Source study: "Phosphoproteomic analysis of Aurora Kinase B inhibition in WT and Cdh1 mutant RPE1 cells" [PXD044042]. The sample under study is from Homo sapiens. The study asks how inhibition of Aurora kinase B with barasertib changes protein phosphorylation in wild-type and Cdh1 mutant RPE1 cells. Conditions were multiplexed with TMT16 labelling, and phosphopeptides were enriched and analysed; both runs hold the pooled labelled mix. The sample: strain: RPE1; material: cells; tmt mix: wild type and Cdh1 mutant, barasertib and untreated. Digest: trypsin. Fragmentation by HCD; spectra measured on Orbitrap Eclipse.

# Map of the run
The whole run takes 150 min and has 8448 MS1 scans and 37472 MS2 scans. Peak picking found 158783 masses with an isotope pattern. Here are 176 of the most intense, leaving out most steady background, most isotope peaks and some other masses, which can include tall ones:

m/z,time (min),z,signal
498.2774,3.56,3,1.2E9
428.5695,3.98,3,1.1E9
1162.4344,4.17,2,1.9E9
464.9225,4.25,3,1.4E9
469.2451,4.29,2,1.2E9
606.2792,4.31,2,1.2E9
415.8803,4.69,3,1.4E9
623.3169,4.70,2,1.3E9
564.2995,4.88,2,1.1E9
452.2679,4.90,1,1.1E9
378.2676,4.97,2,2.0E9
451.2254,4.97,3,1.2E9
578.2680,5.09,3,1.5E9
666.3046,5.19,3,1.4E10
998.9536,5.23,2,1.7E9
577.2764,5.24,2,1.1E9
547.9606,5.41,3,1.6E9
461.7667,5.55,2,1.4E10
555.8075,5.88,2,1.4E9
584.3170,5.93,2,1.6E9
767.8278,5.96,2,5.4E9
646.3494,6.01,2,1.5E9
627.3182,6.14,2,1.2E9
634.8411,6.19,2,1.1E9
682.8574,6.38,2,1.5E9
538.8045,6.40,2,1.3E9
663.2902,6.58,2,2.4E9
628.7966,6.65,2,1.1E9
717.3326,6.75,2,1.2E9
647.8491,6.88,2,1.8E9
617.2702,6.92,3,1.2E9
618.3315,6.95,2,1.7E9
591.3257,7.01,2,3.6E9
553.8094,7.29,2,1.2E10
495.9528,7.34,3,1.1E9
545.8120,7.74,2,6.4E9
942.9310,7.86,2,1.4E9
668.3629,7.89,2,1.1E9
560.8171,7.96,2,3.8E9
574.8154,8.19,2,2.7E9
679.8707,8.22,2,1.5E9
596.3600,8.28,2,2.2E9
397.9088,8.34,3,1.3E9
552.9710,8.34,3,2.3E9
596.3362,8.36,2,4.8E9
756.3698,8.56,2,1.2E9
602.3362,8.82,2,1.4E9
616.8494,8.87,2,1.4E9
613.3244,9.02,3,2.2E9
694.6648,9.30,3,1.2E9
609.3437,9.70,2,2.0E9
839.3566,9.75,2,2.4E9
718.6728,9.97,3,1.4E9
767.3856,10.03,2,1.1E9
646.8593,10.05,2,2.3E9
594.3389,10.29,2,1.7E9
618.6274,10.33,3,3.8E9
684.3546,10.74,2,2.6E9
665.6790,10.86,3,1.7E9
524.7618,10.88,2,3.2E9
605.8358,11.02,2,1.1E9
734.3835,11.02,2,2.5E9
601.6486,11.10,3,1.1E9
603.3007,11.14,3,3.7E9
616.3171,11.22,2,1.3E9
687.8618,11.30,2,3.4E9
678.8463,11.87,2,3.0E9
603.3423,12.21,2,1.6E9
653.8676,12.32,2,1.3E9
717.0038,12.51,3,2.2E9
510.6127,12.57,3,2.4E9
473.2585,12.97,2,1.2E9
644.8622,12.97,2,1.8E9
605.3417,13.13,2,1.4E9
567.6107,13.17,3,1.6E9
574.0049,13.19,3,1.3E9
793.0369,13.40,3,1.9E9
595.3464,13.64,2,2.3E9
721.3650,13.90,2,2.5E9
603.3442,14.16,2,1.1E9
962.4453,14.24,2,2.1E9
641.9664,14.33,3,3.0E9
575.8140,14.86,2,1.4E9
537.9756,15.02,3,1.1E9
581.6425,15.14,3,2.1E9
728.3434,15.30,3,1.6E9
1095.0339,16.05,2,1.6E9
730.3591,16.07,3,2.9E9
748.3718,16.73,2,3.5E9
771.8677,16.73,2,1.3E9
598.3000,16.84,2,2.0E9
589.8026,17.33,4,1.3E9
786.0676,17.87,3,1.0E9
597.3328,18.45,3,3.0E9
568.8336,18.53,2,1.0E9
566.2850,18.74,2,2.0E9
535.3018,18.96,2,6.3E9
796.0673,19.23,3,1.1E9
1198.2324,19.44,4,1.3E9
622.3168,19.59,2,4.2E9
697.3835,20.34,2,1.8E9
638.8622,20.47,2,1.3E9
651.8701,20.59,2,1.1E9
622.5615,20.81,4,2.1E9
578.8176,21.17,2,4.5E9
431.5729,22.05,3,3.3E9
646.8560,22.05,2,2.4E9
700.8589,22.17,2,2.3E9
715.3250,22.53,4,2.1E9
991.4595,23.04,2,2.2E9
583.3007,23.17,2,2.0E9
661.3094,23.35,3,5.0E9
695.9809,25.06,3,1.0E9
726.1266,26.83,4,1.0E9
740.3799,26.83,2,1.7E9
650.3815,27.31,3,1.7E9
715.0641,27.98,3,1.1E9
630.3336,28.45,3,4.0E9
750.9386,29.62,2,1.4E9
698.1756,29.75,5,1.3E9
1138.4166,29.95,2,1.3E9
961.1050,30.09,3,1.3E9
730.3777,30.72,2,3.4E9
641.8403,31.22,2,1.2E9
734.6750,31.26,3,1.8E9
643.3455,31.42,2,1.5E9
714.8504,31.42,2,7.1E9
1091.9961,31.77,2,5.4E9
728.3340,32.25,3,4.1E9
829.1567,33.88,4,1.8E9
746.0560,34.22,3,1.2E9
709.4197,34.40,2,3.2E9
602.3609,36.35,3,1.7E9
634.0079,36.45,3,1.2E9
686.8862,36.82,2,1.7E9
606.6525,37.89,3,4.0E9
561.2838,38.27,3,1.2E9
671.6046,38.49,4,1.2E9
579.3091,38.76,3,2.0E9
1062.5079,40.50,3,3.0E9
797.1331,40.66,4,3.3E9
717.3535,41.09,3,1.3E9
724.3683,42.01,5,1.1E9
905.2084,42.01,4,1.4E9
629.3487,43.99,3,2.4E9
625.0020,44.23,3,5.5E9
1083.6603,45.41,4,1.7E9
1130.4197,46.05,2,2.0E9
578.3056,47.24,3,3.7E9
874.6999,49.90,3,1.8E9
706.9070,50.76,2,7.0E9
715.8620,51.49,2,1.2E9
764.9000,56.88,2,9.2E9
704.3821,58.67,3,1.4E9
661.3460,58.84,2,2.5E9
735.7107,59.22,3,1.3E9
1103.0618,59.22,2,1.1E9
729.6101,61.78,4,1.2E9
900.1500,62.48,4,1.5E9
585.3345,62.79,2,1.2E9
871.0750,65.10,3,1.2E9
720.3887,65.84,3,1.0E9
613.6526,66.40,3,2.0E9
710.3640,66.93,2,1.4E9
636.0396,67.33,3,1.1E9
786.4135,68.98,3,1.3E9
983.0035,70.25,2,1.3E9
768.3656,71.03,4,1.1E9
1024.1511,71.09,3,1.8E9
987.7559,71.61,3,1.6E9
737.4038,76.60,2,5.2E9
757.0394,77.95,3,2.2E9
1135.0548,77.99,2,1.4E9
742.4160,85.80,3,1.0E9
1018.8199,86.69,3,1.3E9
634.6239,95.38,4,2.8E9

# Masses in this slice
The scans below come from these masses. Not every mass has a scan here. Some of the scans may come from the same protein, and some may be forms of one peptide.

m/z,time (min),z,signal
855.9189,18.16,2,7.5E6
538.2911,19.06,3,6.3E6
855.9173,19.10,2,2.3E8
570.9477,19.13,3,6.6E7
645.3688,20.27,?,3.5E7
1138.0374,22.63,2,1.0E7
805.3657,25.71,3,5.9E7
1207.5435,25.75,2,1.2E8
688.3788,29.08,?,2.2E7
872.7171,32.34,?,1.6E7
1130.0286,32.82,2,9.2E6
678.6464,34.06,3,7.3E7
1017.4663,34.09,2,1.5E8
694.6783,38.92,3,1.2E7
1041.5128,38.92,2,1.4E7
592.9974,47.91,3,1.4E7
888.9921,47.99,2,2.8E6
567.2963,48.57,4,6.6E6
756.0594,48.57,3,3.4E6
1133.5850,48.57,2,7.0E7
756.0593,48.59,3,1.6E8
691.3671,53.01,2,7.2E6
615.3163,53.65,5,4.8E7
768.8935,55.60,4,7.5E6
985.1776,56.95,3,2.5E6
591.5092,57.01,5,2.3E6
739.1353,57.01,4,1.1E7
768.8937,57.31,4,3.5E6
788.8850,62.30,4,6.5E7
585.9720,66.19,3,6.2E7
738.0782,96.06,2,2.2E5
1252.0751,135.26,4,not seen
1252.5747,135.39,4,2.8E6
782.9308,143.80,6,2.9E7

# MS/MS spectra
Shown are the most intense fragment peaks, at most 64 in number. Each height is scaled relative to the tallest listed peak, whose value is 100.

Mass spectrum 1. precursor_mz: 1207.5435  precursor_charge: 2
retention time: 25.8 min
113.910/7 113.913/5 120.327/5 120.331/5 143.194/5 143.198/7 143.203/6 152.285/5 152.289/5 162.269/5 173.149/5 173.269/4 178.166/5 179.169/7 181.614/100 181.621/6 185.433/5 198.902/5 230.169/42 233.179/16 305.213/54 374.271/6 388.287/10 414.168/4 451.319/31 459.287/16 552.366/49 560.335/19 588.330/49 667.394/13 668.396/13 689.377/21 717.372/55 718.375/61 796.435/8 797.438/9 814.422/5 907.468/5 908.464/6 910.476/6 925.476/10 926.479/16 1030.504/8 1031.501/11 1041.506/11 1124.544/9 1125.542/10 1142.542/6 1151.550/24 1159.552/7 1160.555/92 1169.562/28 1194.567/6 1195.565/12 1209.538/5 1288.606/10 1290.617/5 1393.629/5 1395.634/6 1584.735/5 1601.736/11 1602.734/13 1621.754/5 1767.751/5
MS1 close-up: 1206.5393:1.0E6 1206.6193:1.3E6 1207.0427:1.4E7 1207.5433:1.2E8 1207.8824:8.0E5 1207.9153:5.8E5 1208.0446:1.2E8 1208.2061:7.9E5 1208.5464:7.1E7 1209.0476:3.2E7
Ion assignments: y1 +K[TMTpro] = 451.319, y2 +T = 552.366, y3 +D = 667.394, y4 +E = 796.435, y5 +E = 925.476, b2 +[TMTpro]-PG = 459.287, b3 +E = 588.330, b4 +E = 717.372, b5 +P = 814.422, b7 +SE = 1030.504, y5-H2O = 907.468, a1 = 374.271, a3 = 560.335, a4 = 689.377, cleaved tag = 305.213
Proposed sequence: [TMTpro]-PGEEPSEYT[Phospho]DEEDTK[TMTpro], 55%; or [TMTpro]-PGEEPSEY[Phospho]TDEEDTK[TMTpro], 25%; or [TMTpro]-PGEEPS[Phospho]EYTDEEDTK[TMTpro], 15%
Same sequence; the site is what is uncertain.

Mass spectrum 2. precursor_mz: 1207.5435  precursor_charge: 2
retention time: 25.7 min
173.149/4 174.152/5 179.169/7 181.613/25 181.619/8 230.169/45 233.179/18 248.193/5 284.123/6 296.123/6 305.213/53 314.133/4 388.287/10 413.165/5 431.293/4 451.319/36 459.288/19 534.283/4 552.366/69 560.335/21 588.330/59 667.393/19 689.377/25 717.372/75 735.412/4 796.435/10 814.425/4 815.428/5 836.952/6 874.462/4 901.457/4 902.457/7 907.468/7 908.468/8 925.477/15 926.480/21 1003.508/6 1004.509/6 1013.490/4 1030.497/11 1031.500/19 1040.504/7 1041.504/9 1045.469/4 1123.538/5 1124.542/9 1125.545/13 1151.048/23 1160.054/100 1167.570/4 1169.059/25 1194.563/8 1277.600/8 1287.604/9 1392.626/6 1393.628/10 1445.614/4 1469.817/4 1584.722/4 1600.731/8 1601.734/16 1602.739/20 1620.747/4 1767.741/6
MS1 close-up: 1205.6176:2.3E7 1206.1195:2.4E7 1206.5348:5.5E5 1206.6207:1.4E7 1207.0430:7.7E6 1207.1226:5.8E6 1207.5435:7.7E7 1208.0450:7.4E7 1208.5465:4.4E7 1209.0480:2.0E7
Ion assignments: y1 +K[TMTpro] = 451.319, y2 +T = 552.366, y3 +D = 667.393, y4 +E = 796.435, y5 +E = 925.477, y6 +D = 1040.504, b2 +[TMTpro]-PG = 459.288, b3 +E = 588.330, b4 +E = 717.372, b5 +P = 814.425, b6 +S = 901.457, b7 +E = 1030.497, y5-H2O = 907.468, y7-H3PO4 = 1123.538, a2 = 431.293, a3 = 560.335, a4 = 689.377, int(EPS-H2O) = 296.123, int(EPS) = 314.133, int(GEEP) = 413.165, cleaved tag = 305.213, y5-H2O iso1 = 908.468
Proposed sequence: [TMTpro]-PGEEPSEYT[Phospho]DEEDTK[TMTpro], 90%; or [TMTpro]-PGEEPSEY[Phospho]TDEEDTK[TMTpro], 5%
Same sequence; the site is what is uncertain.

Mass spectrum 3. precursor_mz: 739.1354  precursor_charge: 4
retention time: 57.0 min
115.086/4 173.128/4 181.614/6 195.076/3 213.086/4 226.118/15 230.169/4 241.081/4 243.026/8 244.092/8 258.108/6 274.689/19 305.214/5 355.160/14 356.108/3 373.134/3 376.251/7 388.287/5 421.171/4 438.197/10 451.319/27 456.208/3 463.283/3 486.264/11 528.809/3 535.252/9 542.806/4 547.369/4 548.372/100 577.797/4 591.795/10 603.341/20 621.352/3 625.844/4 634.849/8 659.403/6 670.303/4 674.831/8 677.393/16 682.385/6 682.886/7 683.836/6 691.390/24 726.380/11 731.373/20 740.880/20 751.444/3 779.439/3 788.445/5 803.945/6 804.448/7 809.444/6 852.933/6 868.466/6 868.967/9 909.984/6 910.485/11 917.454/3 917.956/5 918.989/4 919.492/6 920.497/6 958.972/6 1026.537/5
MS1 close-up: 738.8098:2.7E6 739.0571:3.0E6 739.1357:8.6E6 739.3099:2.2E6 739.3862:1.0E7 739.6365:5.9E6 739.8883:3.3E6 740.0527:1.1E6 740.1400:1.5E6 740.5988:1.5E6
Ion assignments: y1 +K[TMTpro] = 451.319, y2 +P = 548.372, y2²⁺ = 274.689, y5 +DQE = 920.497, b1 +[TMTpro]-A = 376.251, b2 +S = 463.283, b7²⁺ = 535.252, b8²⁺ +I = 591.795, b10²⁺ +PS = 683.836, b13²⁺ +LPQ = 852.933, b14²⁺ +E = 917.454, y3-H2O = 659.403, y4-NH3 = 788.445, b4-H3PO4 = 603.341, b7-H3PO4²⁺ = 486.264, b8-H3PO4²⁺ = 542.806, b10-H3PO4²⁺ = 634.849, b10-H2O²⁺ = 674.831, b11-H3PO4²⁺ = 691.390, b11-H2O²⁺ = 731.373, b13-H3PO4²⁺ = 803.945, b14-H3PO4²⁺ = 868.466, b15-H3PO4²⁺ = 918.989, b15-H2O²⁺ = 958.972, int(PD) = 213.086, int(PQ) = 226.118, int(DQ) = 244.092, int(QE) = 258.108, int(PQE) = 355.160, int(DQE) = 373.134, int(PQET) = 456.208, int(PQETVD) = 670.303, cleaved tag = 305.214, b13-H3PO4²⁺ iso1 = 804.448, b14-H3PO4²⁺ iso1 = 868.967, b14²⁺ iso1 = 917.956, b15-H3PO4²⁺ iso1 = 919.492
Proposed sequence: [TMTpro]-ASAS[Phospho]PDRIPSLPQETVDQEPK[TMTpro], 98%

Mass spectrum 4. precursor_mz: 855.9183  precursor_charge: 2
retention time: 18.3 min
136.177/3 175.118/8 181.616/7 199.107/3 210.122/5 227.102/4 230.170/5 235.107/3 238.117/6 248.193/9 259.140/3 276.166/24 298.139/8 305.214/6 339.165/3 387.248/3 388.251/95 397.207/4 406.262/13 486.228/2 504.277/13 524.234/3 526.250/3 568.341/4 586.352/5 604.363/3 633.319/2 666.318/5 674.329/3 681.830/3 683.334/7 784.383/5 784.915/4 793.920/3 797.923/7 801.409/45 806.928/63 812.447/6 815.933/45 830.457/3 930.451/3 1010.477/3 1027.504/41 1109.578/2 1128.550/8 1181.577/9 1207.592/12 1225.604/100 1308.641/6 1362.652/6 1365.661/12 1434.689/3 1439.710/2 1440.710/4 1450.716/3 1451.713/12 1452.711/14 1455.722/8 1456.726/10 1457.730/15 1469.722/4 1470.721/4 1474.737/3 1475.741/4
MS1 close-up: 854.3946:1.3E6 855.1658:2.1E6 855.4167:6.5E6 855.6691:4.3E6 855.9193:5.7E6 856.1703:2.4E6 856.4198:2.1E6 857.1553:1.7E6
Ion assignments: y1 +R = 175.118, y2 +T = 276.166, y4 +VE = 504.277, y5 +E = 633.319, y7 +PA = 801.409, y8 +E = 930.451, y9 +P = 1027.504, y10 +T = 1128.550, y11 +P = 1225.604, b1 +[TMTpro]-T[Phospho] = 486.228, y2-NH3 = 259.140, y7-NH3 = 784.383, y9-NH3 = 1010.477, y11-H2O = 1207.592, b3-H3PO4 = 586.352, b3-H2O = 666.318, b5-H3PO4 = 812.447, b8-H3PO4 = 1109.578, prec-H3PO4²⁺ = 806.928, int(PT) = 199.107, int(PE) = 227.102, int(EPA) = 298.139, int(PAEV) = 397.207, int(PEPAE) = 524.234, int(PAEVE) = 526.250, cleaved tag = 305.214
Proposed sequence: [TMTpro]-T[Phospho]PTPEPAEVETR, 99%

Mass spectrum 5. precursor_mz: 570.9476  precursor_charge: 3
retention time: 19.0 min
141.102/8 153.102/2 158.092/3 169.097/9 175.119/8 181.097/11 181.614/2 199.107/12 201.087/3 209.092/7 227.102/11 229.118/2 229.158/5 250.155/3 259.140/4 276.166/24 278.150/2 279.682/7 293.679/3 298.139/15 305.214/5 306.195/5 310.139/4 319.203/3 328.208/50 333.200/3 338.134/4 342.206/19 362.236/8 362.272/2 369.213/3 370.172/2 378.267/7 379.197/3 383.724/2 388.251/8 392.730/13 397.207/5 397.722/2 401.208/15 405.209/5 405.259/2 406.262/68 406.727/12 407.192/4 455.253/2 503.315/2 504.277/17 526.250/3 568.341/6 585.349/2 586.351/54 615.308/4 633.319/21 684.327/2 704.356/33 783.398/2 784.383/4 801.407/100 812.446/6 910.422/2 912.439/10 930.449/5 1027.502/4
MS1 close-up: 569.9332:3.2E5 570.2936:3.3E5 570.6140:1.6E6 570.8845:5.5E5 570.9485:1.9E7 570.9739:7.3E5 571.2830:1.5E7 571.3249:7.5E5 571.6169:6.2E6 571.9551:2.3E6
Same neutral mass as scan 4, at another charge. A modification may sit on another residue here, which would move the fragments between the two sites. The peaks in common include scan 4's y1, y2, y4, y5, y7, y8 and y9.
Ion assignments: y1 +R = 175.119, y2 +T = 276.166, y3 +E = 405.209, y4 +V = 504.277, y5 +E = 633.319, y6 +A = 704.356, y7 +P = 801.407, y7²⁺ = 401.208, y8 +E = 930.449, y9 +P = 1027.502, b1 +[TMTpro]-T = 406.262, b2 +P = 503.315, b3 +T[Phospho] = 684.327, b5 +PE = 910.422, y1-NH3 = 158.092, y2-NH3 = 259.140, y5-H2O = 615.308, y7-H2O = 783.398, y7-NH3 = 784.383, y8-H2O = 912.439, b3-H3PO4 = 586.351, b5-H3PO4 = 812.446, a1 = 378.267, int(PA-CO) = 141.102, int(PA) = 169.097, int(PE-CO) = 199.107, int(AE) = 201.087, int(PE-H2O) = 209.092, int(PE) = 227.102, int(EV) = 229.118, int(EPA) = 298.139, int(PAEV) = 397.207, int(PAEVE) = 526.250, cleaved tag = 305.214
Proposed sequence: [TMTpro]-TPT[Phospho]PEPAEVETR, 99%

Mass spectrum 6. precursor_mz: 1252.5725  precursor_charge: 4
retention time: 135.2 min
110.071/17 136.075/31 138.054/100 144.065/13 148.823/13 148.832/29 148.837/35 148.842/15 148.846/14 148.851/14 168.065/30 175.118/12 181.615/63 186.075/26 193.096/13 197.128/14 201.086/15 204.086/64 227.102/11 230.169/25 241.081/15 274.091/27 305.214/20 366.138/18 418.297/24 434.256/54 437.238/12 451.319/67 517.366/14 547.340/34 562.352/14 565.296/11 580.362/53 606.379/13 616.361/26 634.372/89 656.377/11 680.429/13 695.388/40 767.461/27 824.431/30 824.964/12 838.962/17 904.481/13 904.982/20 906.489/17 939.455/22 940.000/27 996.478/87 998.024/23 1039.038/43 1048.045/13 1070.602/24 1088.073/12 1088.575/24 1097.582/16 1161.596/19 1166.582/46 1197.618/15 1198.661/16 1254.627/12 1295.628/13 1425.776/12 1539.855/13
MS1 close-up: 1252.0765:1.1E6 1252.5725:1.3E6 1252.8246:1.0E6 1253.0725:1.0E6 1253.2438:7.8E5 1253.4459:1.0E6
Ion assignments: y1 +K[TMTpro] = 451.319, y2 +E = 580.362, y3 +D = 695.388, y4 +E = 824.431, y5 +D = 939.455, y6 +G = 996.478, y8 +GL = 1166.582, y9 +E = 1295.628, b1 +[TMTpro]-E = 434.256, b2 +L = 547.340, b3 +S = 634.372, b7 = 1070.602, b8 +Q = 1198.661, b11 +LID = 1539.855, b12²⁺ +H = 838.962, b13²⁺ +M = 904.481, b14²⁺ +A = 940.000, b18²⁺ = 1161.596, b20²⁺ +AD = 1254.627, y2-H2O = 562.352, b3-H2O = 616.361, b16-NH3²⁺ = 1039.038, b17-H2O²⁺ = 1088.073, b17-NH3²⁺ = 1088.575, a3 = 606.379, int(EA) = 201.086, int(PPLE) = 437.238, int(PPLEQ) = 565.296, imm H = 110.071, imm Y = 136.075, cleaved tag = 305.214, b13²⁺ iso1 = 904.982
Proposed sequence: [TMTpro]-ELSPPLEQLIDHMANTVEADGSNDEGY[Phospho]EAAEEGLGDEDEK[TMTpro] as its M+2 isotope, 40%; or [TMTpro]-ELSPPLEQLIDHMANTVEADGS[Phospho]NDEGYEAAEEGLGDEDEK[TMTpro] as its M+2 isotope, 40%; or [TMTpro]-ELSPPLEQLIDHMANT[Phospho]VEADGSNDEGYEAAEEGLGDEDEK[TMTpro] as its M+2 isotope, 5%; or something unlisted, 15%
Same sequence; the site is what is uncertain.

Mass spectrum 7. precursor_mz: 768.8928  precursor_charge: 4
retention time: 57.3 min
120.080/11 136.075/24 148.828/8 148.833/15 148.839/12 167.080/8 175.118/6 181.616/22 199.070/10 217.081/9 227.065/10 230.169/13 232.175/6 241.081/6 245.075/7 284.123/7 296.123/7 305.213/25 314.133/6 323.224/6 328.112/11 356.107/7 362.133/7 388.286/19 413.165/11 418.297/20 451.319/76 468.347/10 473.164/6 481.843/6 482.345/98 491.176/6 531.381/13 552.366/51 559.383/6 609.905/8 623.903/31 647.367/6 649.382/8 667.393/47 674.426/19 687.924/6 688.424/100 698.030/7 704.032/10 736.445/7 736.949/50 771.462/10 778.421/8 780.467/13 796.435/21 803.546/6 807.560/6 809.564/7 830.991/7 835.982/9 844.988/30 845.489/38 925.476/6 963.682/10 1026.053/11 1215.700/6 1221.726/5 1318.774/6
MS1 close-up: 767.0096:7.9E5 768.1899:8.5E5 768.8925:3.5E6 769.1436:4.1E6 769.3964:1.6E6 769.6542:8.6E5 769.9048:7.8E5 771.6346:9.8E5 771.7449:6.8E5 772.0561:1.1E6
Ion assignments: y1 +K[TMTpro] = 451.319, y2 +T = 552.366, y3 +D = 667.393, y4 +E = 796.435, y5 +E = 925.476, b1 +[TMTpro]-L = 418.297, b2 +L = 531.381, b3 +K[TMTpro] = 963.682, b3²⁺ = 482.345, b5²⁺ +PG = 559.383, b6²⁺ +E = 623.903, b7²⁺ +E = 688.424, b8²⁺ +P = 736.949, b9²⁺ +S = 780.467, b10²⁺ +E = 844.988, y3-H2O = 649.382, y4-H2O = 778.421, b9-H2O²⁺ = 771.462, b10-H2O²⁺ = 835.982, int(SE-H2O) = 199.070, int(SE) = 217.081, int(DE-H2O) = 227.065, int(DE) = 245.075, int(PGE) = 284.123, int(EPS-H2O) = 296.123, int(EPS) = 314.133, int(PGEE) = 413.165, imm Y = 136.075, cleaved tag = 305.213, b10²⁺ iso1 = 845.489
Proposed sequence: [TMTpro]-LLK[TMTpro]PGEEPSEYT[Phospho]DEEDTK[TMTpro], 45%; or [TMTpro]-LLK[TMTpro]PGEEPSEY[Phospho]TDEEDTK[TMTpro], 40%; or [TMTpro]-LLK[TMTpro]PGEEPS[Phospho]EYTDEEDTK[TMTpro], 10%
Same sequence; the site is what is uncertain.

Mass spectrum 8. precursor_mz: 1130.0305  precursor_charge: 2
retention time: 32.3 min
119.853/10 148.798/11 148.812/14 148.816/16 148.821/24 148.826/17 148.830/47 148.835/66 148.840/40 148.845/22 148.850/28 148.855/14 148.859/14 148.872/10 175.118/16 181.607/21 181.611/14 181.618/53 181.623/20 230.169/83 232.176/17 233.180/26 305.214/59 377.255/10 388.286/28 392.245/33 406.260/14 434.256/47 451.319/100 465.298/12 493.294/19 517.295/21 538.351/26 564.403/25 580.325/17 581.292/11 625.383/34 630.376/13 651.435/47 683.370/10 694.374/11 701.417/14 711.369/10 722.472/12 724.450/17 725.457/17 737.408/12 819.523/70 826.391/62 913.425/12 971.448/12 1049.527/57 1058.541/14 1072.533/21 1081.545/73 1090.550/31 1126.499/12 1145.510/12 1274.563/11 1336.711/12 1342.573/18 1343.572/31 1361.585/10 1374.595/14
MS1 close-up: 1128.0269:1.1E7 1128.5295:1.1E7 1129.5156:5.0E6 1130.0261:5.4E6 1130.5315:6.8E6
Ion assignments: y1 +K[TMTpro] = 451.319, y2 +L = 564.403, y3 +S = 651.435, y4 +A = 722.472, y5 +P = 819.523, b1 +[TMTpro]-S = 392.245, b2 +T = 493.294, b3 +S = 580.325, b4 +M = 711.369, b5 +D = 826.391, b6 +S = 913.425, b9-H2O = 1126.499, b11-H3PO4 = 1342.573, a2 = 465.298, a4 = 683.370, cleaved tag = 305.214
Proposed sequence: [TMTpro]-STSMDSGSSES[Phospho]PASLK[TMTpro], 75%; or [TMTpro]-STSMDSGS[Phospho]SESPASLK[TMTpro], 5%; or [TMTpro]-STSMDSGSS[Phospho]ESPASLK[TMTpro], 5%
Same sequence; the site is what is uncertain.

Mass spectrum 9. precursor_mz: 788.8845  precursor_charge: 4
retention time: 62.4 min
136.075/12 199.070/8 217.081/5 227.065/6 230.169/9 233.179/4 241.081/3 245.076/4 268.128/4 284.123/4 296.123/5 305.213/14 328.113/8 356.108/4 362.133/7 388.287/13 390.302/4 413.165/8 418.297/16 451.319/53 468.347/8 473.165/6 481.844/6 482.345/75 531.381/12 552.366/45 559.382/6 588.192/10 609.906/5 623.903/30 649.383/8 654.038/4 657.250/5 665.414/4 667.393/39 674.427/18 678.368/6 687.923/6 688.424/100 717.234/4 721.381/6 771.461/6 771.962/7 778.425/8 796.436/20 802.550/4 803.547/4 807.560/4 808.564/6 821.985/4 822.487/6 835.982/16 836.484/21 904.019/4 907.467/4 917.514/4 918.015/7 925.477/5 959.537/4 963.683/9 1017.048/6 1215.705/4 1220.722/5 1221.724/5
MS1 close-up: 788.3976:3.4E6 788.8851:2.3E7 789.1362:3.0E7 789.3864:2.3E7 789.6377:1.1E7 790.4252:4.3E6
Compared with scan 2, the neutral mass is about 738.44 Da heavier. Recurring here: scan 2's y1, y2, y3, y4 and y5.
Ion assignments: y1 +K[TMTpro] = 451.319, y2 +T = 552.366, y3 +D = 667.393, y4 +E = 796.436, y5 +E = 925.477, b1 +[TMTpro]-L = 418.297, b2 +L = 531.381, b3 +K[TMTpro] = 963.683, b3²⁺ = 482.345, b5²⁺ +PG = 559.382, b6²⁺ +E = 623.903, b7²⁺ +E = 688.424, y3-H2O = 649.383, y4-H2O = 778.425, y5-H2O = 907.467, b9-H3PO4²⁺ = 771.461, b10-H3PO4²⁺ = 835.982, b11-H3PO4²⁺ = 917.514, a1 = 390.302, int(DT-H2O) = 199.070, int(DT) = 217.081, int(DE-H2O) = 227.065, int(DE) = 245.076, int(PGE) = 284.123, int(PGEE) = 413.165, imm Y = 136.075, cleaved tag = 305.213, b9-H3PO4²⁺ iso1 = 771.962, b10-H3PO4²⁺ iso1 = 836.484, b11-H3PO4²⁺ iso1 = 918.015
Proposed sequence: [TMTpro]-LLK[TMTpro]PGEEPS[Phospho]EYT[Phospho]DEEDTK[TMTpro], 80%; or [TMTpro]-LLK[TMTpro]PGEEPS[Phospho]EY[Phospho]TDEEDTK[TMTpro], 20%
Same sequence; the site is what is uncertain.

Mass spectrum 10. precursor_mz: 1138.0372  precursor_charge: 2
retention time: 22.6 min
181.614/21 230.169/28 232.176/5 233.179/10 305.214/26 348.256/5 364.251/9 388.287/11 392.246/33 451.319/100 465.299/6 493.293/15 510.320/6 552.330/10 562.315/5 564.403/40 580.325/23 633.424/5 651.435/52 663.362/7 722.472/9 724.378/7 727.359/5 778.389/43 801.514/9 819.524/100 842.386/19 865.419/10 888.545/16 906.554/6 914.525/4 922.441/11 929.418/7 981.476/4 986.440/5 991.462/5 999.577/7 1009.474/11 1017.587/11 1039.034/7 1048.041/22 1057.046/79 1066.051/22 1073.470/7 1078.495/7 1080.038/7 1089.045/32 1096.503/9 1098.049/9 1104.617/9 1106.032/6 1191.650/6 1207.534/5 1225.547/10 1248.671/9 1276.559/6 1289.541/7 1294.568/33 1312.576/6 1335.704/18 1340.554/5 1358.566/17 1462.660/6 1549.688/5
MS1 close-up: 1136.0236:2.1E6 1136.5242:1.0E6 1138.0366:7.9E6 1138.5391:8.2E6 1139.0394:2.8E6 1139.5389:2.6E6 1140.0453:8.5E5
Ion assignments: y1 +K[TMTpro] = 451.319, y2 +L = 564.403, y3 +S = 651.435, y4 +A = 722.472, y5 +P = 819.524, b1 +[TMTpro]-S = 392.246, b2 +T = 493.293, b3 +S = 580.325, b4 +M[Oxidation] = 727.359, b5 +D = 842.386, b6 +S = 929.418, b7 +G = 986.440, b8 +S = 1073.470, b10 +SE = 1289.541, y3-H2O = 633.424, y5-H2O = 801.514, y6-H3PO4 = 888.545, y7-H3PO4 = 1017.587, y8-H3PO4 = 1104.617, y9-H3PO4 = 1191.650, y10-H3PO4 = 1248.671, y11-H3PO4 = 1335.704, b3-H2O = 562.315, b4-CH4SO = 663.362, b5-CH4SO = 778.389, b6-CH4SO = 865.419, b7-CH4SO = 922.441, b8-CH4SO = 1009.474, b9-CH4SO = 1096.503, b10-CH4SO = 1225.547, b11-H3PO4 = 1358.566, a1 = 364.251, a2 = 465.299, a3 = 552.330, prec-H3PO4²⁺ = 1089.045, prec-CH4SO²⁺ = 1106.032, cleaved tag = 305.214
Proposed sequence: [TMTpro]-STSM[Oxidation]DSGSSES[Phospho]PASLK[TMTpro], 95%

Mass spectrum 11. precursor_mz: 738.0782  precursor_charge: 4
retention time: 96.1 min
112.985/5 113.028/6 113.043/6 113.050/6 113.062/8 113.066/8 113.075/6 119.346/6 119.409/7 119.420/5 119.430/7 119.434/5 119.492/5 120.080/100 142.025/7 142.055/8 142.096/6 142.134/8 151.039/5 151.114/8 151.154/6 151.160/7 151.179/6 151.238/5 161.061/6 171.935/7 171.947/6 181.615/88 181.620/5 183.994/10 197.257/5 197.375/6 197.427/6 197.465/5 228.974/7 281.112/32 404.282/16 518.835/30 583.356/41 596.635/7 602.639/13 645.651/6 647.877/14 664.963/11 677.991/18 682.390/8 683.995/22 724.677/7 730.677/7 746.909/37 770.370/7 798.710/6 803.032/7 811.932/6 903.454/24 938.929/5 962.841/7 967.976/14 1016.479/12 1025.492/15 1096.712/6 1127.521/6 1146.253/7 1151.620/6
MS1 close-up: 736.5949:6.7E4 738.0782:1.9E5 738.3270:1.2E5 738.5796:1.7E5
Ion assignments: none made
Proposed sequence: none found

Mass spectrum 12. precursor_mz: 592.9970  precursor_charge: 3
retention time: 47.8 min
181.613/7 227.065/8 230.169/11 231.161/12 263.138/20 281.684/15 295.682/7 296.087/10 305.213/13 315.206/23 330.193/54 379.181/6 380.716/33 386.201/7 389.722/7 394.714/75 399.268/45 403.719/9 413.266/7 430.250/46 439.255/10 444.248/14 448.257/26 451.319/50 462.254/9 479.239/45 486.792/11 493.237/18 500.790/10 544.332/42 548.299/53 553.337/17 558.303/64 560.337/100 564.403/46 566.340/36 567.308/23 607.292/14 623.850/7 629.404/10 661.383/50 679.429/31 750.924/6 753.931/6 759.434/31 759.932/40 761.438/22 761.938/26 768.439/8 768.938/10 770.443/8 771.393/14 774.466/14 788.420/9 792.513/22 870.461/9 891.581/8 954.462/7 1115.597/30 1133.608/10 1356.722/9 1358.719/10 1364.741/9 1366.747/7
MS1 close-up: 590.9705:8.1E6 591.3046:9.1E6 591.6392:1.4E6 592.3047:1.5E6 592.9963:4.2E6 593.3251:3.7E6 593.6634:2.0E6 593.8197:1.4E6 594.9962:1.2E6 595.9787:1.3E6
Ion assignments: y1 +K[TMTpro] = 451.319, y2 +L = 564.403, y3 +D = 679.429, y4 +L = 792.513, y5 +V = 891.581, b1²⁺ +[TMTpro]-R = 231.161, b2²⁺ +E = 295.682, b3²⁺ +S[Phospho] = 379.181, b5²⁺ +EV = 493.237, b7²⁺ +LD = 607.292, b3-H3PO4²⁺ = 330.193, b4-H3PO4 = 788.420, b4-H3PO4²⁺ = 394.714, b5-H3PO4²⁺ = 444.248, b6-H3PO4²⁺ = 500.790, b7-H3PO4 = 1115.597, b7-H3PO4²⁺ = 558.303, prec-H3PO4³⁺ = 560.337, cleaved tag = 305.213
Proposed sequence: [TMTpro]-RES[Phospho]EVLDLK[TMTpro], 99%

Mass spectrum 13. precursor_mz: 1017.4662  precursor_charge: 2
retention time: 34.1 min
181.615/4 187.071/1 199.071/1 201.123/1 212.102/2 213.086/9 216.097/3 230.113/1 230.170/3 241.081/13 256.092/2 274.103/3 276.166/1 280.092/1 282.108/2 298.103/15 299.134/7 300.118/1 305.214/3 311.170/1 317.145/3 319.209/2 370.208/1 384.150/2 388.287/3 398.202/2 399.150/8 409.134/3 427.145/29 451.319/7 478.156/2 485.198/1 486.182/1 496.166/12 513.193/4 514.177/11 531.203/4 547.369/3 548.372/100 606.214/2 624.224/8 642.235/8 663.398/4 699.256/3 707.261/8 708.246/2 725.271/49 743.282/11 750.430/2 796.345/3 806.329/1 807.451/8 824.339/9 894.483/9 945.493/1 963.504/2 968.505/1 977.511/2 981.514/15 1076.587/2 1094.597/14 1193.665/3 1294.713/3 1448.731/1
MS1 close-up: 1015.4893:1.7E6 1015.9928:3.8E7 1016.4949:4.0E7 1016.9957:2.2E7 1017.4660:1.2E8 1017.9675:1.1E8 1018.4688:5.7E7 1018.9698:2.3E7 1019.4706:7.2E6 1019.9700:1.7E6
Ion assignments: y1 +K[TMTpro] = 451.319, y2 +P = 548.372, y3 +D = 663.398, y4 +S = 750.430, y5 +G = 807.451, y6 +S = 894.483, y7 +S = 981.514, y8 +L = 1094.597, y9 +V = 1193.665, y10 +T = 1294.713, y7-H2O = 963.504, y8-H2O = 1076.587, b2-H3PO4 = 241.081, b3-H3PO4 = 298.103, b4-H3PO4 = 427.145, b5-H3PO4 = 514.177, b6-H3PO4 = 642.235, b7-H3PO4 = 743.282, int(EG) = 187.071, int(TV) = 201.123, int(QT-H2O) = 212.102, int(DP) = 213.086, int(SQ) = 216.097, int(QT) = 230.113, int(GES-H2O) = 256.092, int(GES) = 274.103, int(SDP-H2O) = 282.108, int(SQT-H2O) = 299.134, int(SDP) = 300.118, int(SQT) = 317.145, cleaved tag = 305.214
Proposed sequence: [Acetyl]-S[Phospho]EGESQTVLSSGSDPK[TMTpro], 99%

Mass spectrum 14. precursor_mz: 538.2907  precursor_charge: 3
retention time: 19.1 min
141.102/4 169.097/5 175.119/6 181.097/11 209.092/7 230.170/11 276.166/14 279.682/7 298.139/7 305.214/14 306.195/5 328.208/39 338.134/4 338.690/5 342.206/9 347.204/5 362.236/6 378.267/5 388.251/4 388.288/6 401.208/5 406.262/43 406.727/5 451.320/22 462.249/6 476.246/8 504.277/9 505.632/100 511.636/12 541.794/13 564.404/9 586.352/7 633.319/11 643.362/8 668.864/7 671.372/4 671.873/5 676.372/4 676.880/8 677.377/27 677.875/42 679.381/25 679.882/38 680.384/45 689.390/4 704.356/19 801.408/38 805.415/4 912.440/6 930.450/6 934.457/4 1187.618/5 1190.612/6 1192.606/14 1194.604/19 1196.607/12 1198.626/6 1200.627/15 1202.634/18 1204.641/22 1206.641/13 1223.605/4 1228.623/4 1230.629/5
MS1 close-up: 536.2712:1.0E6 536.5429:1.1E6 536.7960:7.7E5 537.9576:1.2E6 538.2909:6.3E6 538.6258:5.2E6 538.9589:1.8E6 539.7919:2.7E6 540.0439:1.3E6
Ion assignments: y1 +R = 175.119, y2 +T = 276.166, y4 +VE = 504.277, y5 +E = 633.319, y6 +A = 704.356, y7 +P = 801.408, y7²⁺ = 401.208, y8 +E = 930.450, b1 +[TMTpro]-T = 406.262, b3 +PT[Dehydrated] = 586.352, y8-H2O = 912.440, a1 = 378.267, cleaved tag = 305.214
Proposed sequence: [TMTpro]-TPT[Dehydrated]PEPAEVETR, 35%; or something unlisted, 65%

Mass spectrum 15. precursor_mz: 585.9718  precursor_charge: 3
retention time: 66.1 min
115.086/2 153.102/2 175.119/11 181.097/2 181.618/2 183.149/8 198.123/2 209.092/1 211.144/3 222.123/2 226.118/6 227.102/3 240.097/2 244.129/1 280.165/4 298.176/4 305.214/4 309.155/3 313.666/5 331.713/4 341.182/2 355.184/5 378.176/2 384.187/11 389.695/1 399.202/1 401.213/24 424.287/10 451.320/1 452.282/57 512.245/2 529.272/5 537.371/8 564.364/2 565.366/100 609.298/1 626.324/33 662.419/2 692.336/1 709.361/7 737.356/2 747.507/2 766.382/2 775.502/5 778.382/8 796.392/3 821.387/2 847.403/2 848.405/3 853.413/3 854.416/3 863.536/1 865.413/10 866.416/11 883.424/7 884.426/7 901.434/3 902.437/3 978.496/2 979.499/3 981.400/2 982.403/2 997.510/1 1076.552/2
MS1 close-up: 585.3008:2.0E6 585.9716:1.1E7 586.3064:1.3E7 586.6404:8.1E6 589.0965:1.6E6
Ion assignments: y1 +R = 175.119, y3 +PE = 401.213, y4 +Q = 529.272, y5 +P = 626.324, y5²⁺ = 313.666, y8 +SST[Phospho] = 981.400, b1 +[TMTpro]-F = 452.282, b2 +L = 565.366, b3 +P = 662.419, b4 +I = 775.502, y3-NH3 = 384.187, y4-NH3 = 512.245, y5-NH3 = 609.298, y6-H3PO4 = 709.361, y6-H3PO4²⁺ = 355.184, y7-H3PO4 = 796.392, y8-H3PO4 = 883.424, a1 = 424.287, a2 = 537.371, a4 = 747.507, int(LP-CO) = 183.149, int(PQ-CO) = 198.123, int(PE-H2O) = 209.092, int(LP) = 211.144, int(PQ) = 226.118, int(PE) = 227.102, int(PIS-H2O) = 280.165, int(PIS) = 298.176, cleaved tag = 305.214, y8-H3PO4 iso1 = 884.426, y8 iso1 = 982.403
Proposed sequence: [TMTpro]-FLPISST[Phospho]PQPER, 95%

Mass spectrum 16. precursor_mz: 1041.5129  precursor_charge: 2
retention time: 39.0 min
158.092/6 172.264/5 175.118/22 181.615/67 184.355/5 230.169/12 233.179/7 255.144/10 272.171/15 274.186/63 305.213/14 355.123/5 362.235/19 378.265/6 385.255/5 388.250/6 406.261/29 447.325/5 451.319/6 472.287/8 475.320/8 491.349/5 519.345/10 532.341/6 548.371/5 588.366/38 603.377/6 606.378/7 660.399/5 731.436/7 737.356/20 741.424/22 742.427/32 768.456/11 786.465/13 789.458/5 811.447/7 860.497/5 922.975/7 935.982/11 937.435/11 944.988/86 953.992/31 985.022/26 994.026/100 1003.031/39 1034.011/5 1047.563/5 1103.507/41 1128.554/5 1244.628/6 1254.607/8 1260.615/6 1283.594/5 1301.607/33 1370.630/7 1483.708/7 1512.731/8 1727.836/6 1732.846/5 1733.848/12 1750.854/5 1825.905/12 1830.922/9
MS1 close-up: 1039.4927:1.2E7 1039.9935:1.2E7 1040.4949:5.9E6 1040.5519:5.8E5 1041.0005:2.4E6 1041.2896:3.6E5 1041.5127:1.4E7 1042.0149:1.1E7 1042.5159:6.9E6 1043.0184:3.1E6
Ion assignments: y1 +R = 175.118, y2 +P = 272.171, y3 +L = 385.255, y4 +S = 472.287, y7 +PAT = 741.424, b1 +[TMTpro]-G = 362.235, b2 +L = 475.320, b3 +G = 532.341, b4 +A = 603.377, b5 +G = 660.399, b6 +A = 731.436, y1-NH3 = 158.092, y2-NH3 = 255.144, a2 = 447.325, cleaved tag = 305.213
Proposed sequence: [TMTpro]-GLGAGAGAGEES[Phospho]PATSLPR, 90%

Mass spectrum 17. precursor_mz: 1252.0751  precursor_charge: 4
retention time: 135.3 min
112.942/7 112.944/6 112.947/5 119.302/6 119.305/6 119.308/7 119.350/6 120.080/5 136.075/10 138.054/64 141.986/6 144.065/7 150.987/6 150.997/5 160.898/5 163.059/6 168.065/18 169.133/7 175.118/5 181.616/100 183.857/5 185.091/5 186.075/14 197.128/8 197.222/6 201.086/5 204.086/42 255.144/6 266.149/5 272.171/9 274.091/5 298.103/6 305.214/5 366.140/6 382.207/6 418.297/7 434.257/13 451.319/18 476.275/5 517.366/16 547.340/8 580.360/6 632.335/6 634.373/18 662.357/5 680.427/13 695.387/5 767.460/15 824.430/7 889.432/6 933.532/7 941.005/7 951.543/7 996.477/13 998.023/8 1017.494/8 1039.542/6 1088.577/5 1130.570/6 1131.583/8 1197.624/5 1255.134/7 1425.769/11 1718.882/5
Ion assignments: y1 +K[TMTpro] = 451.319, y2 +E = 580.360, y3 +D = 695.387, y4 +E = 824.430, y6 +GD = 996.477, b1 +[TMTpro]-E = 434.257, b2 +L = 547.340, b3 +S = 634.373, imm Y = 136.075, cleaved tag = 305.214
Proposed sequence: [TMTpro]-ELSPPLEQLIDHMANTVEADGSNDEGY[Phospho]EAAEEGLGDEDEK[TMTpro], 35%; or [TMTpro]-ELSPPLEQLIDHMANTVEADGS[Phospho]NDEGYEAAEEGLGDEDEK[TMTpro], 15%; or [TMTpro]-ELSPPLEQLIDHMANT[Phospho]VEADGSNDEGYEAAEEGLGDEDEK[TMTpro], 10%; or something unlisted, 40%
Same sequence; the site is what is uncertain.

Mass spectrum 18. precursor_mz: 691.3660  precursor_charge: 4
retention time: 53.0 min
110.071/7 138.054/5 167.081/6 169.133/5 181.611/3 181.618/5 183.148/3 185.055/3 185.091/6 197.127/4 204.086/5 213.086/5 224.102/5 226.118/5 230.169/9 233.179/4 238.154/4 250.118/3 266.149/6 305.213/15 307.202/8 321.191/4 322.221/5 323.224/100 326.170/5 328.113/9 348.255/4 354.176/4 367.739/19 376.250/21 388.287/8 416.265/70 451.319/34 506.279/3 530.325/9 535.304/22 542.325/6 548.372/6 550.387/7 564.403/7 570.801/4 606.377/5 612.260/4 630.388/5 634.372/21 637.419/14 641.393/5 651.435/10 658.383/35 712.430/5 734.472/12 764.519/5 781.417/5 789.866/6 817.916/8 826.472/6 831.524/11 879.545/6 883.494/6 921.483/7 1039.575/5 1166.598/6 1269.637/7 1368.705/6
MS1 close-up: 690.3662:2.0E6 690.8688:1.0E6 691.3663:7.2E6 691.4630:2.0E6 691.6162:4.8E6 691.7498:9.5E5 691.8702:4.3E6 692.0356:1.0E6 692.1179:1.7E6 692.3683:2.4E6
Ion assignments: y1 +K[TMTpro] = 451.319, y2 +V = 550.387, y3 +S = 637.419, y4 +P = 734.472, y4²⁺ = 367.739, y5 +P = 831.524, y5²⁺ = 416.265, b2 +[TMTpro]-PQ = 530.325, b3 +Q = 658.383, b5 +PQ = 883.494, b8 +QEE = 1269.637, b9 +V = 1368.705, a3 = 630.388, int(QQP) = 354.176, int(PQQEE) = 612.260, cleaved tag = 305.213
Proposed sequence: [TMTpro]-PQQPQQEEVTS[Phospho]PVVPPSVK[TMTpro], 80%; or [TMTpro]-PQQPQQEEVT[Phospho]SPVVPPSVK[TMTpro], 10%
Same sequence; the site is what is uncertain.

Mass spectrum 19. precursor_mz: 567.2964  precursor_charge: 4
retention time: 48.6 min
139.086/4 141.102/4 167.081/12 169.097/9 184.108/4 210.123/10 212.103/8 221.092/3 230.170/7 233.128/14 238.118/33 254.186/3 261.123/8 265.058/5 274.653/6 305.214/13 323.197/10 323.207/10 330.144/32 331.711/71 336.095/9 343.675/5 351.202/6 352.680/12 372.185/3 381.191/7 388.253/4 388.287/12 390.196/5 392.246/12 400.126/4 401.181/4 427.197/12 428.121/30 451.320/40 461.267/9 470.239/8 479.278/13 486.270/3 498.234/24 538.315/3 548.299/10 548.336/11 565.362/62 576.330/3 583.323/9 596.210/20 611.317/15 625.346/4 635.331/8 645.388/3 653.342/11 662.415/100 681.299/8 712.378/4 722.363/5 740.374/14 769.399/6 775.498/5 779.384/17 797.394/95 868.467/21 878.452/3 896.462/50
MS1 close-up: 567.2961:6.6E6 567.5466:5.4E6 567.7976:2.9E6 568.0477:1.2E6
Ion assignments: y1 +K[TMTpro] = 451.320, y2 +N = 565.362, y3 +P = 662.415, y3²⁺ = 331.711, y4 +I = 775.498, y4²⁺ = 388.253, b1 +[TMTpro]-S = 392.246, b2 +S = 479.278, b4 +SS = 653.342, b5 +S = 740.374, b6 +G = 797.394, b7 +V = 896.462, y2-NH3 = 548.336, y3-NH3 = 645.388, y3-NH3²⁺ = 323.197, b2-H2O = 461.267, b3-H2O = 548.299, b4-H2O = 635.331, b5-H2O = 722.363, b6-H2O = 779.384, b7-H2O = 878.452, a3 = 538.315, a4 = 625.346, a5 = 712.378, a6 = 769.399, a7 = 868.467, int(PA-CO) = 141.102, int(PA) = 169.097, int(PN-CO) = 184.108, int(PN) = 212.103, int(PY-CO) = 233.128, int(PY) = 261.123, int(S[Phospho]P) = 265.058, int(S[Phospho]PA) = 336.095, int(PYS[Phospho]) = 428.121, int(PYS[Phospho]PA) = 596.210, cleaved tag = 305.214
Proposed sequence: [TMTpro]-SSSSSGVPYS[Phospho]PAIPNK[TMTpro], 90%; or [TMTpro]-SSSSSGVPY[Phospho]SPAIPNK[TMTpro], 10%
Same sequence; the site is what is uncertain.

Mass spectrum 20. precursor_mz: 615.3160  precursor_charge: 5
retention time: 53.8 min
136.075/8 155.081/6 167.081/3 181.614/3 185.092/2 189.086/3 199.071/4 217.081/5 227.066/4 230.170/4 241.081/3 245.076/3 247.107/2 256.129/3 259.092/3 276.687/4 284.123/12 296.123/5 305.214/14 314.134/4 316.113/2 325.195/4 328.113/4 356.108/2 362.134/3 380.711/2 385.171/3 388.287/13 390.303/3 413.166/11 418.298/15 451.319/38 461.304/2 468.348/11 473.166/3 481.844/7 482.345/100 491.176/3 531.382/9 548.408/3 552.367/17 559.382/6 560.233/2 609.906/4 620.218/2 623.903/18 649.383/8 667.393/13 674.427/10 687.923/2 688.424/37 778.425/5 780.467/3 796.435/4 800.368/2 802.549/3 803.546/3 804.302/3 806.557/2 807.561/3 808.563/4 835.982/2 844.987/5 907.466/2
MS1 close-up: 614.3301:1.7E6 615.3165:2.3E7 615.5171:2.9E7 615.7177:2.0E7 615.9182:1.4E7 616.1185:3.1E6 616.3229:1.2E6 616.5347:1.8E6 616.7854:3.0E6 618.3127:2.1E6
Compared with scan 2, the neutral mass is about 658.47 Da heavier. Shared peaks include scan 2's y1, y2, y3 and y4.
Ion assignments: y1 +K[TMTpro] = 451.319, y2 +T = 552.367, y2²⁺ = 276.687, y3 +D = 667.393, y4 +E = 796.435, b1 +[TMTpro]-L = 418.298, b2 +L = 531.382, b3²⁺ +K[TMTpro] = 482.345, b5²⁺ +PG = 559.382, b6²⁺ +E = 623.903, b7²⁺ +E = 688.424, b9²⁺ +PS = 780.467, b10²⁺ +E = 844.987, y3-H2O = 649.383, y3-H2O²⁺ = 325.195, y4-H2O = 778.425, y5-H2O = 907.466, y11-H3PO4²⁺ = 800.368, b10-H2O²⁺ = 835.982, a1 = 390.303, int(PG) = 155.081, int(PS-H2O) = 167.081, int(PS) = 185.092, int(SE-CO) = 189.086, int(SE-H2O) = 199.071, int(SE) = 217.081, int(DE-H2O) = 227.066, int(EE-H2O) = 241.081, int(DE) = 245.076, int(EE) = 259.092, int(PGE) = 284.123, int(EPS-H2O) = 296.123, int(EPS) = 314.134, int(GEE) = 316.113, int(PGEE) = 413.166, imm Y = 136.075, cleaved tag = 305.214
Proposed sequence: [TMTpro]-LLK[TMTpro]PGEEPSEYT[Phospho]DEEDTK[TMTpro], 55%; or [TMTpro]-LLK[TMTpro]PGEEPSEY[Phospho]TDEEDTK[TMTpro], 30%; or [TMTpro]-LLK[TMTpro]PGEEPS[Phospho]EYTDEEDTK[TMTpro], 10%
Same sequence; the site is what is uncertain.

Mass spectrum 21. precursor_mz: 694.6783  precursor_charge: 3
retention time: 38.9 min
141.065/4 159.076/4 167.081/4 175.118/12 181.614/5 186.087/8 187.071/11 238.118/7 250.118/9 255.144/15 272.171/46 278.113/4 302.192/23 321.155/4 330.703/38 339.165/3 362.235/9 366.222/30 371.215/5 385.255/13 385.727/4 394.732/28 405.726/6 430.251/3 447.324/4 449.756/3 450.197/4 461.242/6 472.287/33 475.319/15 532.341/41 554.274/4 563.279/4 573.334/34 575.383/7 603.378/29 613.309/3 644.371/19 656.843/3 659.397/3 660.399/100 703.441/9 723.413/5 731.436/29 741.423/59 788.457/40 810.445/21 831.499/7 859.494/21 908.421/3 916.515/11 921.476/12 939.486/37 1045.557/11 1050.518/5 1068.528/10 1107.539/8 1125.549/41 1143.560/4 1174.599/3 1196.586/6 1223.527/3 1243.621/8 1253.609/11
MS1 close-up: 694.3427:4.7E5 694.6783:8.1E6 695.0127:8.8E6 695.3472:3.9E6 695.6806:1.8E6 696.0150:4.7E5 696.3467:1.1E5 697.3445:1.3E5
Same neutral mass as scan 16, in a different charge state and at about the same time. The peaks in common include scan 16's b4, b5, b6, y1, y2, y3, y4 and y7.
Ion assignments: y1 +R = 175.118, y2 +P = 272.171, y3 +L = 385.255, y4 +S = 472.287, y5 +T = 573.334, y6 +A = 644.371, y7 +P = 741.423, y7²⁺ = 371.215, y8 +S[Phospho] = 908.421, y11 +GEE = 1223.527, b1 +[TMTpro]-G = 362.235, b2 +L = 475.319, b3 +G = 532.341, b4 +A = 603.378, b5 +G = 660.399, b6 +A = 731.436, b7 +G = 788.457, b8 +A = 859.494, b9 +G = 916.515, b10 +E = 1045.557, b11 +E = 1174.599, y2-NH3 = 255.144, y7-H2O = 723.413, y8-H3PO4 = 810.445, y8-H3PO4²⁺ = 405.726, y9-H3PO4 = 939.486, y10-H3PO4 = 1068.528, y11-H3PO4 = 1125.549, y11-H3PO4²⁺ = 563.279, y12-H3PO4 = 1196.586, y13-H3PO4 = 1253.609, b12-H3PO4 = 1243.621, a2 = 447.324, a4 = 575.383, a6 = 703.441, a8 = 831.499, int(GE-CO) = 159.076, int(GAG) = 186.087, int(GE) = 187.071
Proposed sequence: [TMTpro]-GLGAGAGAGEES[Phospho]PATSLPR, 99%

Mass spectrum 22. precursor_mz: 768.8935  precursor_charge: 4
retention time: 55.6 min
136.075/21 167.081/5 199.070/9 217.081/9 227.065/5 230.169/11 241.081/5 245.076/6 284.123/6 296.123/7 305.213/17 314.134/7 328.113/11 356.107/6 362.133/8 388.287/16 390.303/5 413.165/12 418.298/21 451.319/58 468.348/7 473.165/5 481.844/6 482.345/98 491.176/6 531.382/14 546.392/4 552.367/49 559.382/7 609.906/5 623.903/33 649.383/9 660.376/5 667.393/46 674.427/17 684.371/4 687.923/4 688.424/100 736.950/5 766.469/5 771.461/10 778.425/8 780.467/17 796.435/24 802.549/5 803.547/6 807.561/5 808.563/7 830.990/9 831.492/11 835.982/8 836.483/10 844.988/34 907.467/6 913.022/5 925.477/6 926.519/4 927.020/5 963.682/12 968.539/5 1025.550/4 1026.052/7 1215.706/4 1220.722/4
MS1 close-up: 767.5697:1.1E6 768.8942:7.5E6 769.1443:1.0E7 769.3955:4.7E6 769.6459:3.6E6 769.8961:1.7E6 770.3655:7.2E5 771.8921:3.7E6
Against scan 2, this peptide measures about 658.47 Da heavier. The peaks in common include scan 2's y1, y2, y3, y4 and y5.
Ion assignments: y1 +K[TMTpro] = 451.319, y2 +T = 552.367, y3 +D = 667.393, y4 +E = 796.435, y5 +E = 925.477, b1 +[TMTpro]-L = 418.298, b2 +L = 531.382, b3 +K[TMTpro] = 963.682, b3²⁺ = 482.345, b5²⁺ +PG = 559.382, b6²⁺ +E = 623.903, b7²⁺ +E = 688.424, b8²⁺ +P = 736.950, b9²⁺ +S = 780.467, b10²⁺ +E = 844.988, b11²⁺ +Y = 926.519, y3-H2O = 649.383, y4-H2O = 778.425, y5-H2O = 907.467, b9-H2O²⁺ = 771.461, b10-H2O²⁺ = 835.982, b13-H3PO4²⁺ = 1025.550, a1 = 390.303, int(SE-H2O) = 199.070, int(SE) = 217.081, int(DE-H2O) = 227.065, int(DE) = 245.076, int(PGE) = 284.123, int(EPS-H2O) = 296.123, int(EPS) = 314.134, int(PGEE) = 413.165, int(LK[TMTpro]) = 546.392, imm Y = 136.075, cleaved tag = 305.213, b10-H2O²⁺ iso1 = 836.483, b11²⁺ iso1 = 927.020, b13-H3PO4²⁺ iso1 = 1026.052
Proposed sequence: [TMTpro]-LLK[TMTpro]PGEEPSEYT[Phospho]DEEDTK[TMTpro], 75%; or [TMTpro]-LLK[TMTpro]PGEEPS[Phospho]EYTDEEDTK[TMTpro], 15%; or [TMTpro]-LLK[TMTpro]PGEEPSEY[Phospho]TDEEDTK[TMTpro], 5%
Same sequence; the site is what is uncertain.

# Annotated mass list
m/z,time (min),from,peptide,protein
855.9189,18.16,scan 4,[TMTpro]-T[Phospho]PTPEPAEVETR,NRBP1
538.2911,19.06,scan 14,[TMTpro]-TPT[Dehydrated]PEPAEVETR (only a guess),"NRBP1, if the peptide is right"
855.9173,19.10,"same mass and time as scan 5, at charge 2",[TMTpro]-TPT[Phospho]PEPAEVETR,NRBP1
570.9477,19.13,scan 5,[TMTpro]-TPT[Phospho]PEPAEVETR,NRBP1
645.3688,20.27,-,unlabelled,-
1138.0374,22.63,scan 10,[TMTpro]-STSM[Oxidation]DSGSSES[Phospho]PASLK[TMTpro],ITSN1
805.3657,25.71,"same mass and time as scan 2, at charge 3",[TMTpro]-PGEEPSEYT[Phospho]DEEDTK[TMTpro] (site uncertain),PGRMC2
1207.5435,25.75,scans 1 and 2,[TMTpro]-PGEEPSEYT[Phospho]DEEDTK[TMTpro] (site uncertain),PGRMC2
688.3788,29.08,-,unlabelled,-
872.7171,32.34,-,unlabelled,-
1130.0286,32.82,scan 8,[TMTpro]-STSMDSGSSES[Phospho]PASLK[TMTpro] (site uncertain),ITSN1
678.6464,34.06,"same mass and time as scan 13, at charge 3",[Acetyl]-S[Phospho]EGESQTVLSSGSDPK[TMTpro],NRBP1
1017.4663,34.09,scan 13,[Acetyl]-S[Phospho]EGESQTVLSSGSDPK[TMTpro],NRBP1
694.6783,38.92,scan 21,[TMTpro]-GLGAGAGAGEES[Phospho]PATSLPR,PGRMC2
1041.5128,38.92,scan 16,[TMTpro]-GLGAGAGAGEES[Phospho]PATSLPR,PGRMC2
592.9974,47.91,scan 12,[TMTpro]-RES[Phospho]EVLDLK[TMTpro],PCNT
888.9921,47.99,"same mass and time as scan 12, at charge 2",[TMTpro]-RES[Phospho]EVLDLK[TMTpro],PCNT
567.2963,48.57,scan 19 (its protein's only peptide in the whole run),[TMTpro]-SSSSSGVPYS[Phospho]PAIPNK[TMTpro] (site uncertain),EXOC7 (rests on one peptide)
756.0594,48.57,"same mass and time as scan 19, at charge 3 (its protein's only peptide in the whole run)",[TMTpro]-SSSSSGVPYS[Phospho]PAIPNK[TMTpro] (site uncertain),EXOC7 (rests on one peptide)
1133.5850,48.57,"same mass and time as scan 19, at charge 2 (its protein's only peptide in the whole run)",[TMTpro]-SSSSSGVPYS[Phospho]PAIPNK[TMTpro] (site uncertain),EXOC7 (rests on one peptide)
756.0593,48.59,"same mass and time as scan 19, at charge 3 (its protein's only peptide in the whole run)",[TMTpro]-SSSSSGVPYS[Phospho]PAIPNK[TMTpro] (site uncertain),EXOC7 (rests on one peptide)
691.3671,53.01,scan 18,[TMTpro]-PQQPQQEEVTS[Phospho]PVVPPSVK[TMTpro] (site uncertain),NRBP1
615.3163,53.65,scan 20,[TMTpro]-LLK[TMTpro]PGEEPSEYT[Phospho]DEEDTK[TMTpro] (site uncertain),PGRMC2
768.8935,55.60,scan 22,[TMTpro]-LLK[TMTpro]PGEEPSEYT[Phospho]DEEDTK[TMTpro] (site uncertain),PGRMC2
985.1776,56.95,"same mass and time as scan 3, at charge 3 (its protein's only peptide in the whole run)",[TMTpro]-ASAS[Phospho]PDRIPSLPQETVDQEPK[TMTpro],ASXL1 (rests on one peptide)
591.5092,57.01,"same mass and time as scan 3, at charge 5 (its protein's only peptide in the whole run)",[TMTpro]-ASAS[Phospho]PDRIPSLPQETVDQEPK[TMTpro],ASXL1 (rests on one peptide)
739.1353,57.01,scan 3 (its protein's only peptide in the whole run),[TMTpro]-ASAS[Phospho]PDRIPSLPQETVDQEPK[TMTpro],ASXL1 (rests on one peptide)
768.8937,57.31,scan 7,[TMTpro]-LLK[TMTpro]PGEEPSEYT[Phospho]DEEDTK[TMTpro] (site uncertain),PGRMC2
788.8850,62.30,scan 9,[TMTpro]-LLK[TMTpro]PGEEPS[Phospho]EYT[Phospho]DEEDTK[TMTpro] (site uncertain),PGRMC2
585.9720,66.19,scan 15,[TMTpro]-FLPISST[Phospho]PQPER,SPIRE1
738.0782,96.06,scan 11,unlabelled,-
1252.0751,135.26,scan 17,[TMTpro]-ELSPPLEQLIDHMANTVEADGSNDEGY[Phospho]EAAEEGLGDEDEK[TMTpro] (only a guess),"SPIRE1, if the peptide is right"
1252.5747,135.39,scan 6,[TMTpro]-ELSPPLEQLIDHMANTVEADGSNDEGY[Phospho]EAAEEGLGDEDEK[TMTpro] as its M+2 isotope (site uncertain),SPIRE1
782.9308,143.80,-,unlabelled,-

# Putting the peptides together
- Scans 1, 2, 7, 9, 16, 20, 21 and 22: 3 peptides of Membrane-associated progesterone receptor component 2 (PGRMC2, O15173). These scans cover residues 79-97 and 200-217 of its 223 residues.
- Scans 4, 5, 13 and 18: 3 peptides of Nuclear receptor-binding protein (NRBP1, Q9UHY1). These scans cover residues 2-17 and 412-442 of its 535 residues. Scan 14 may belong here too.
- Scans 6 and 15: 2 peptides of Protein spire homolog 1 (SPIRE1, Q08AE8). These scans cover residues 148-187 and 503-514 of its 756 residues. Scan 17 may belong here too.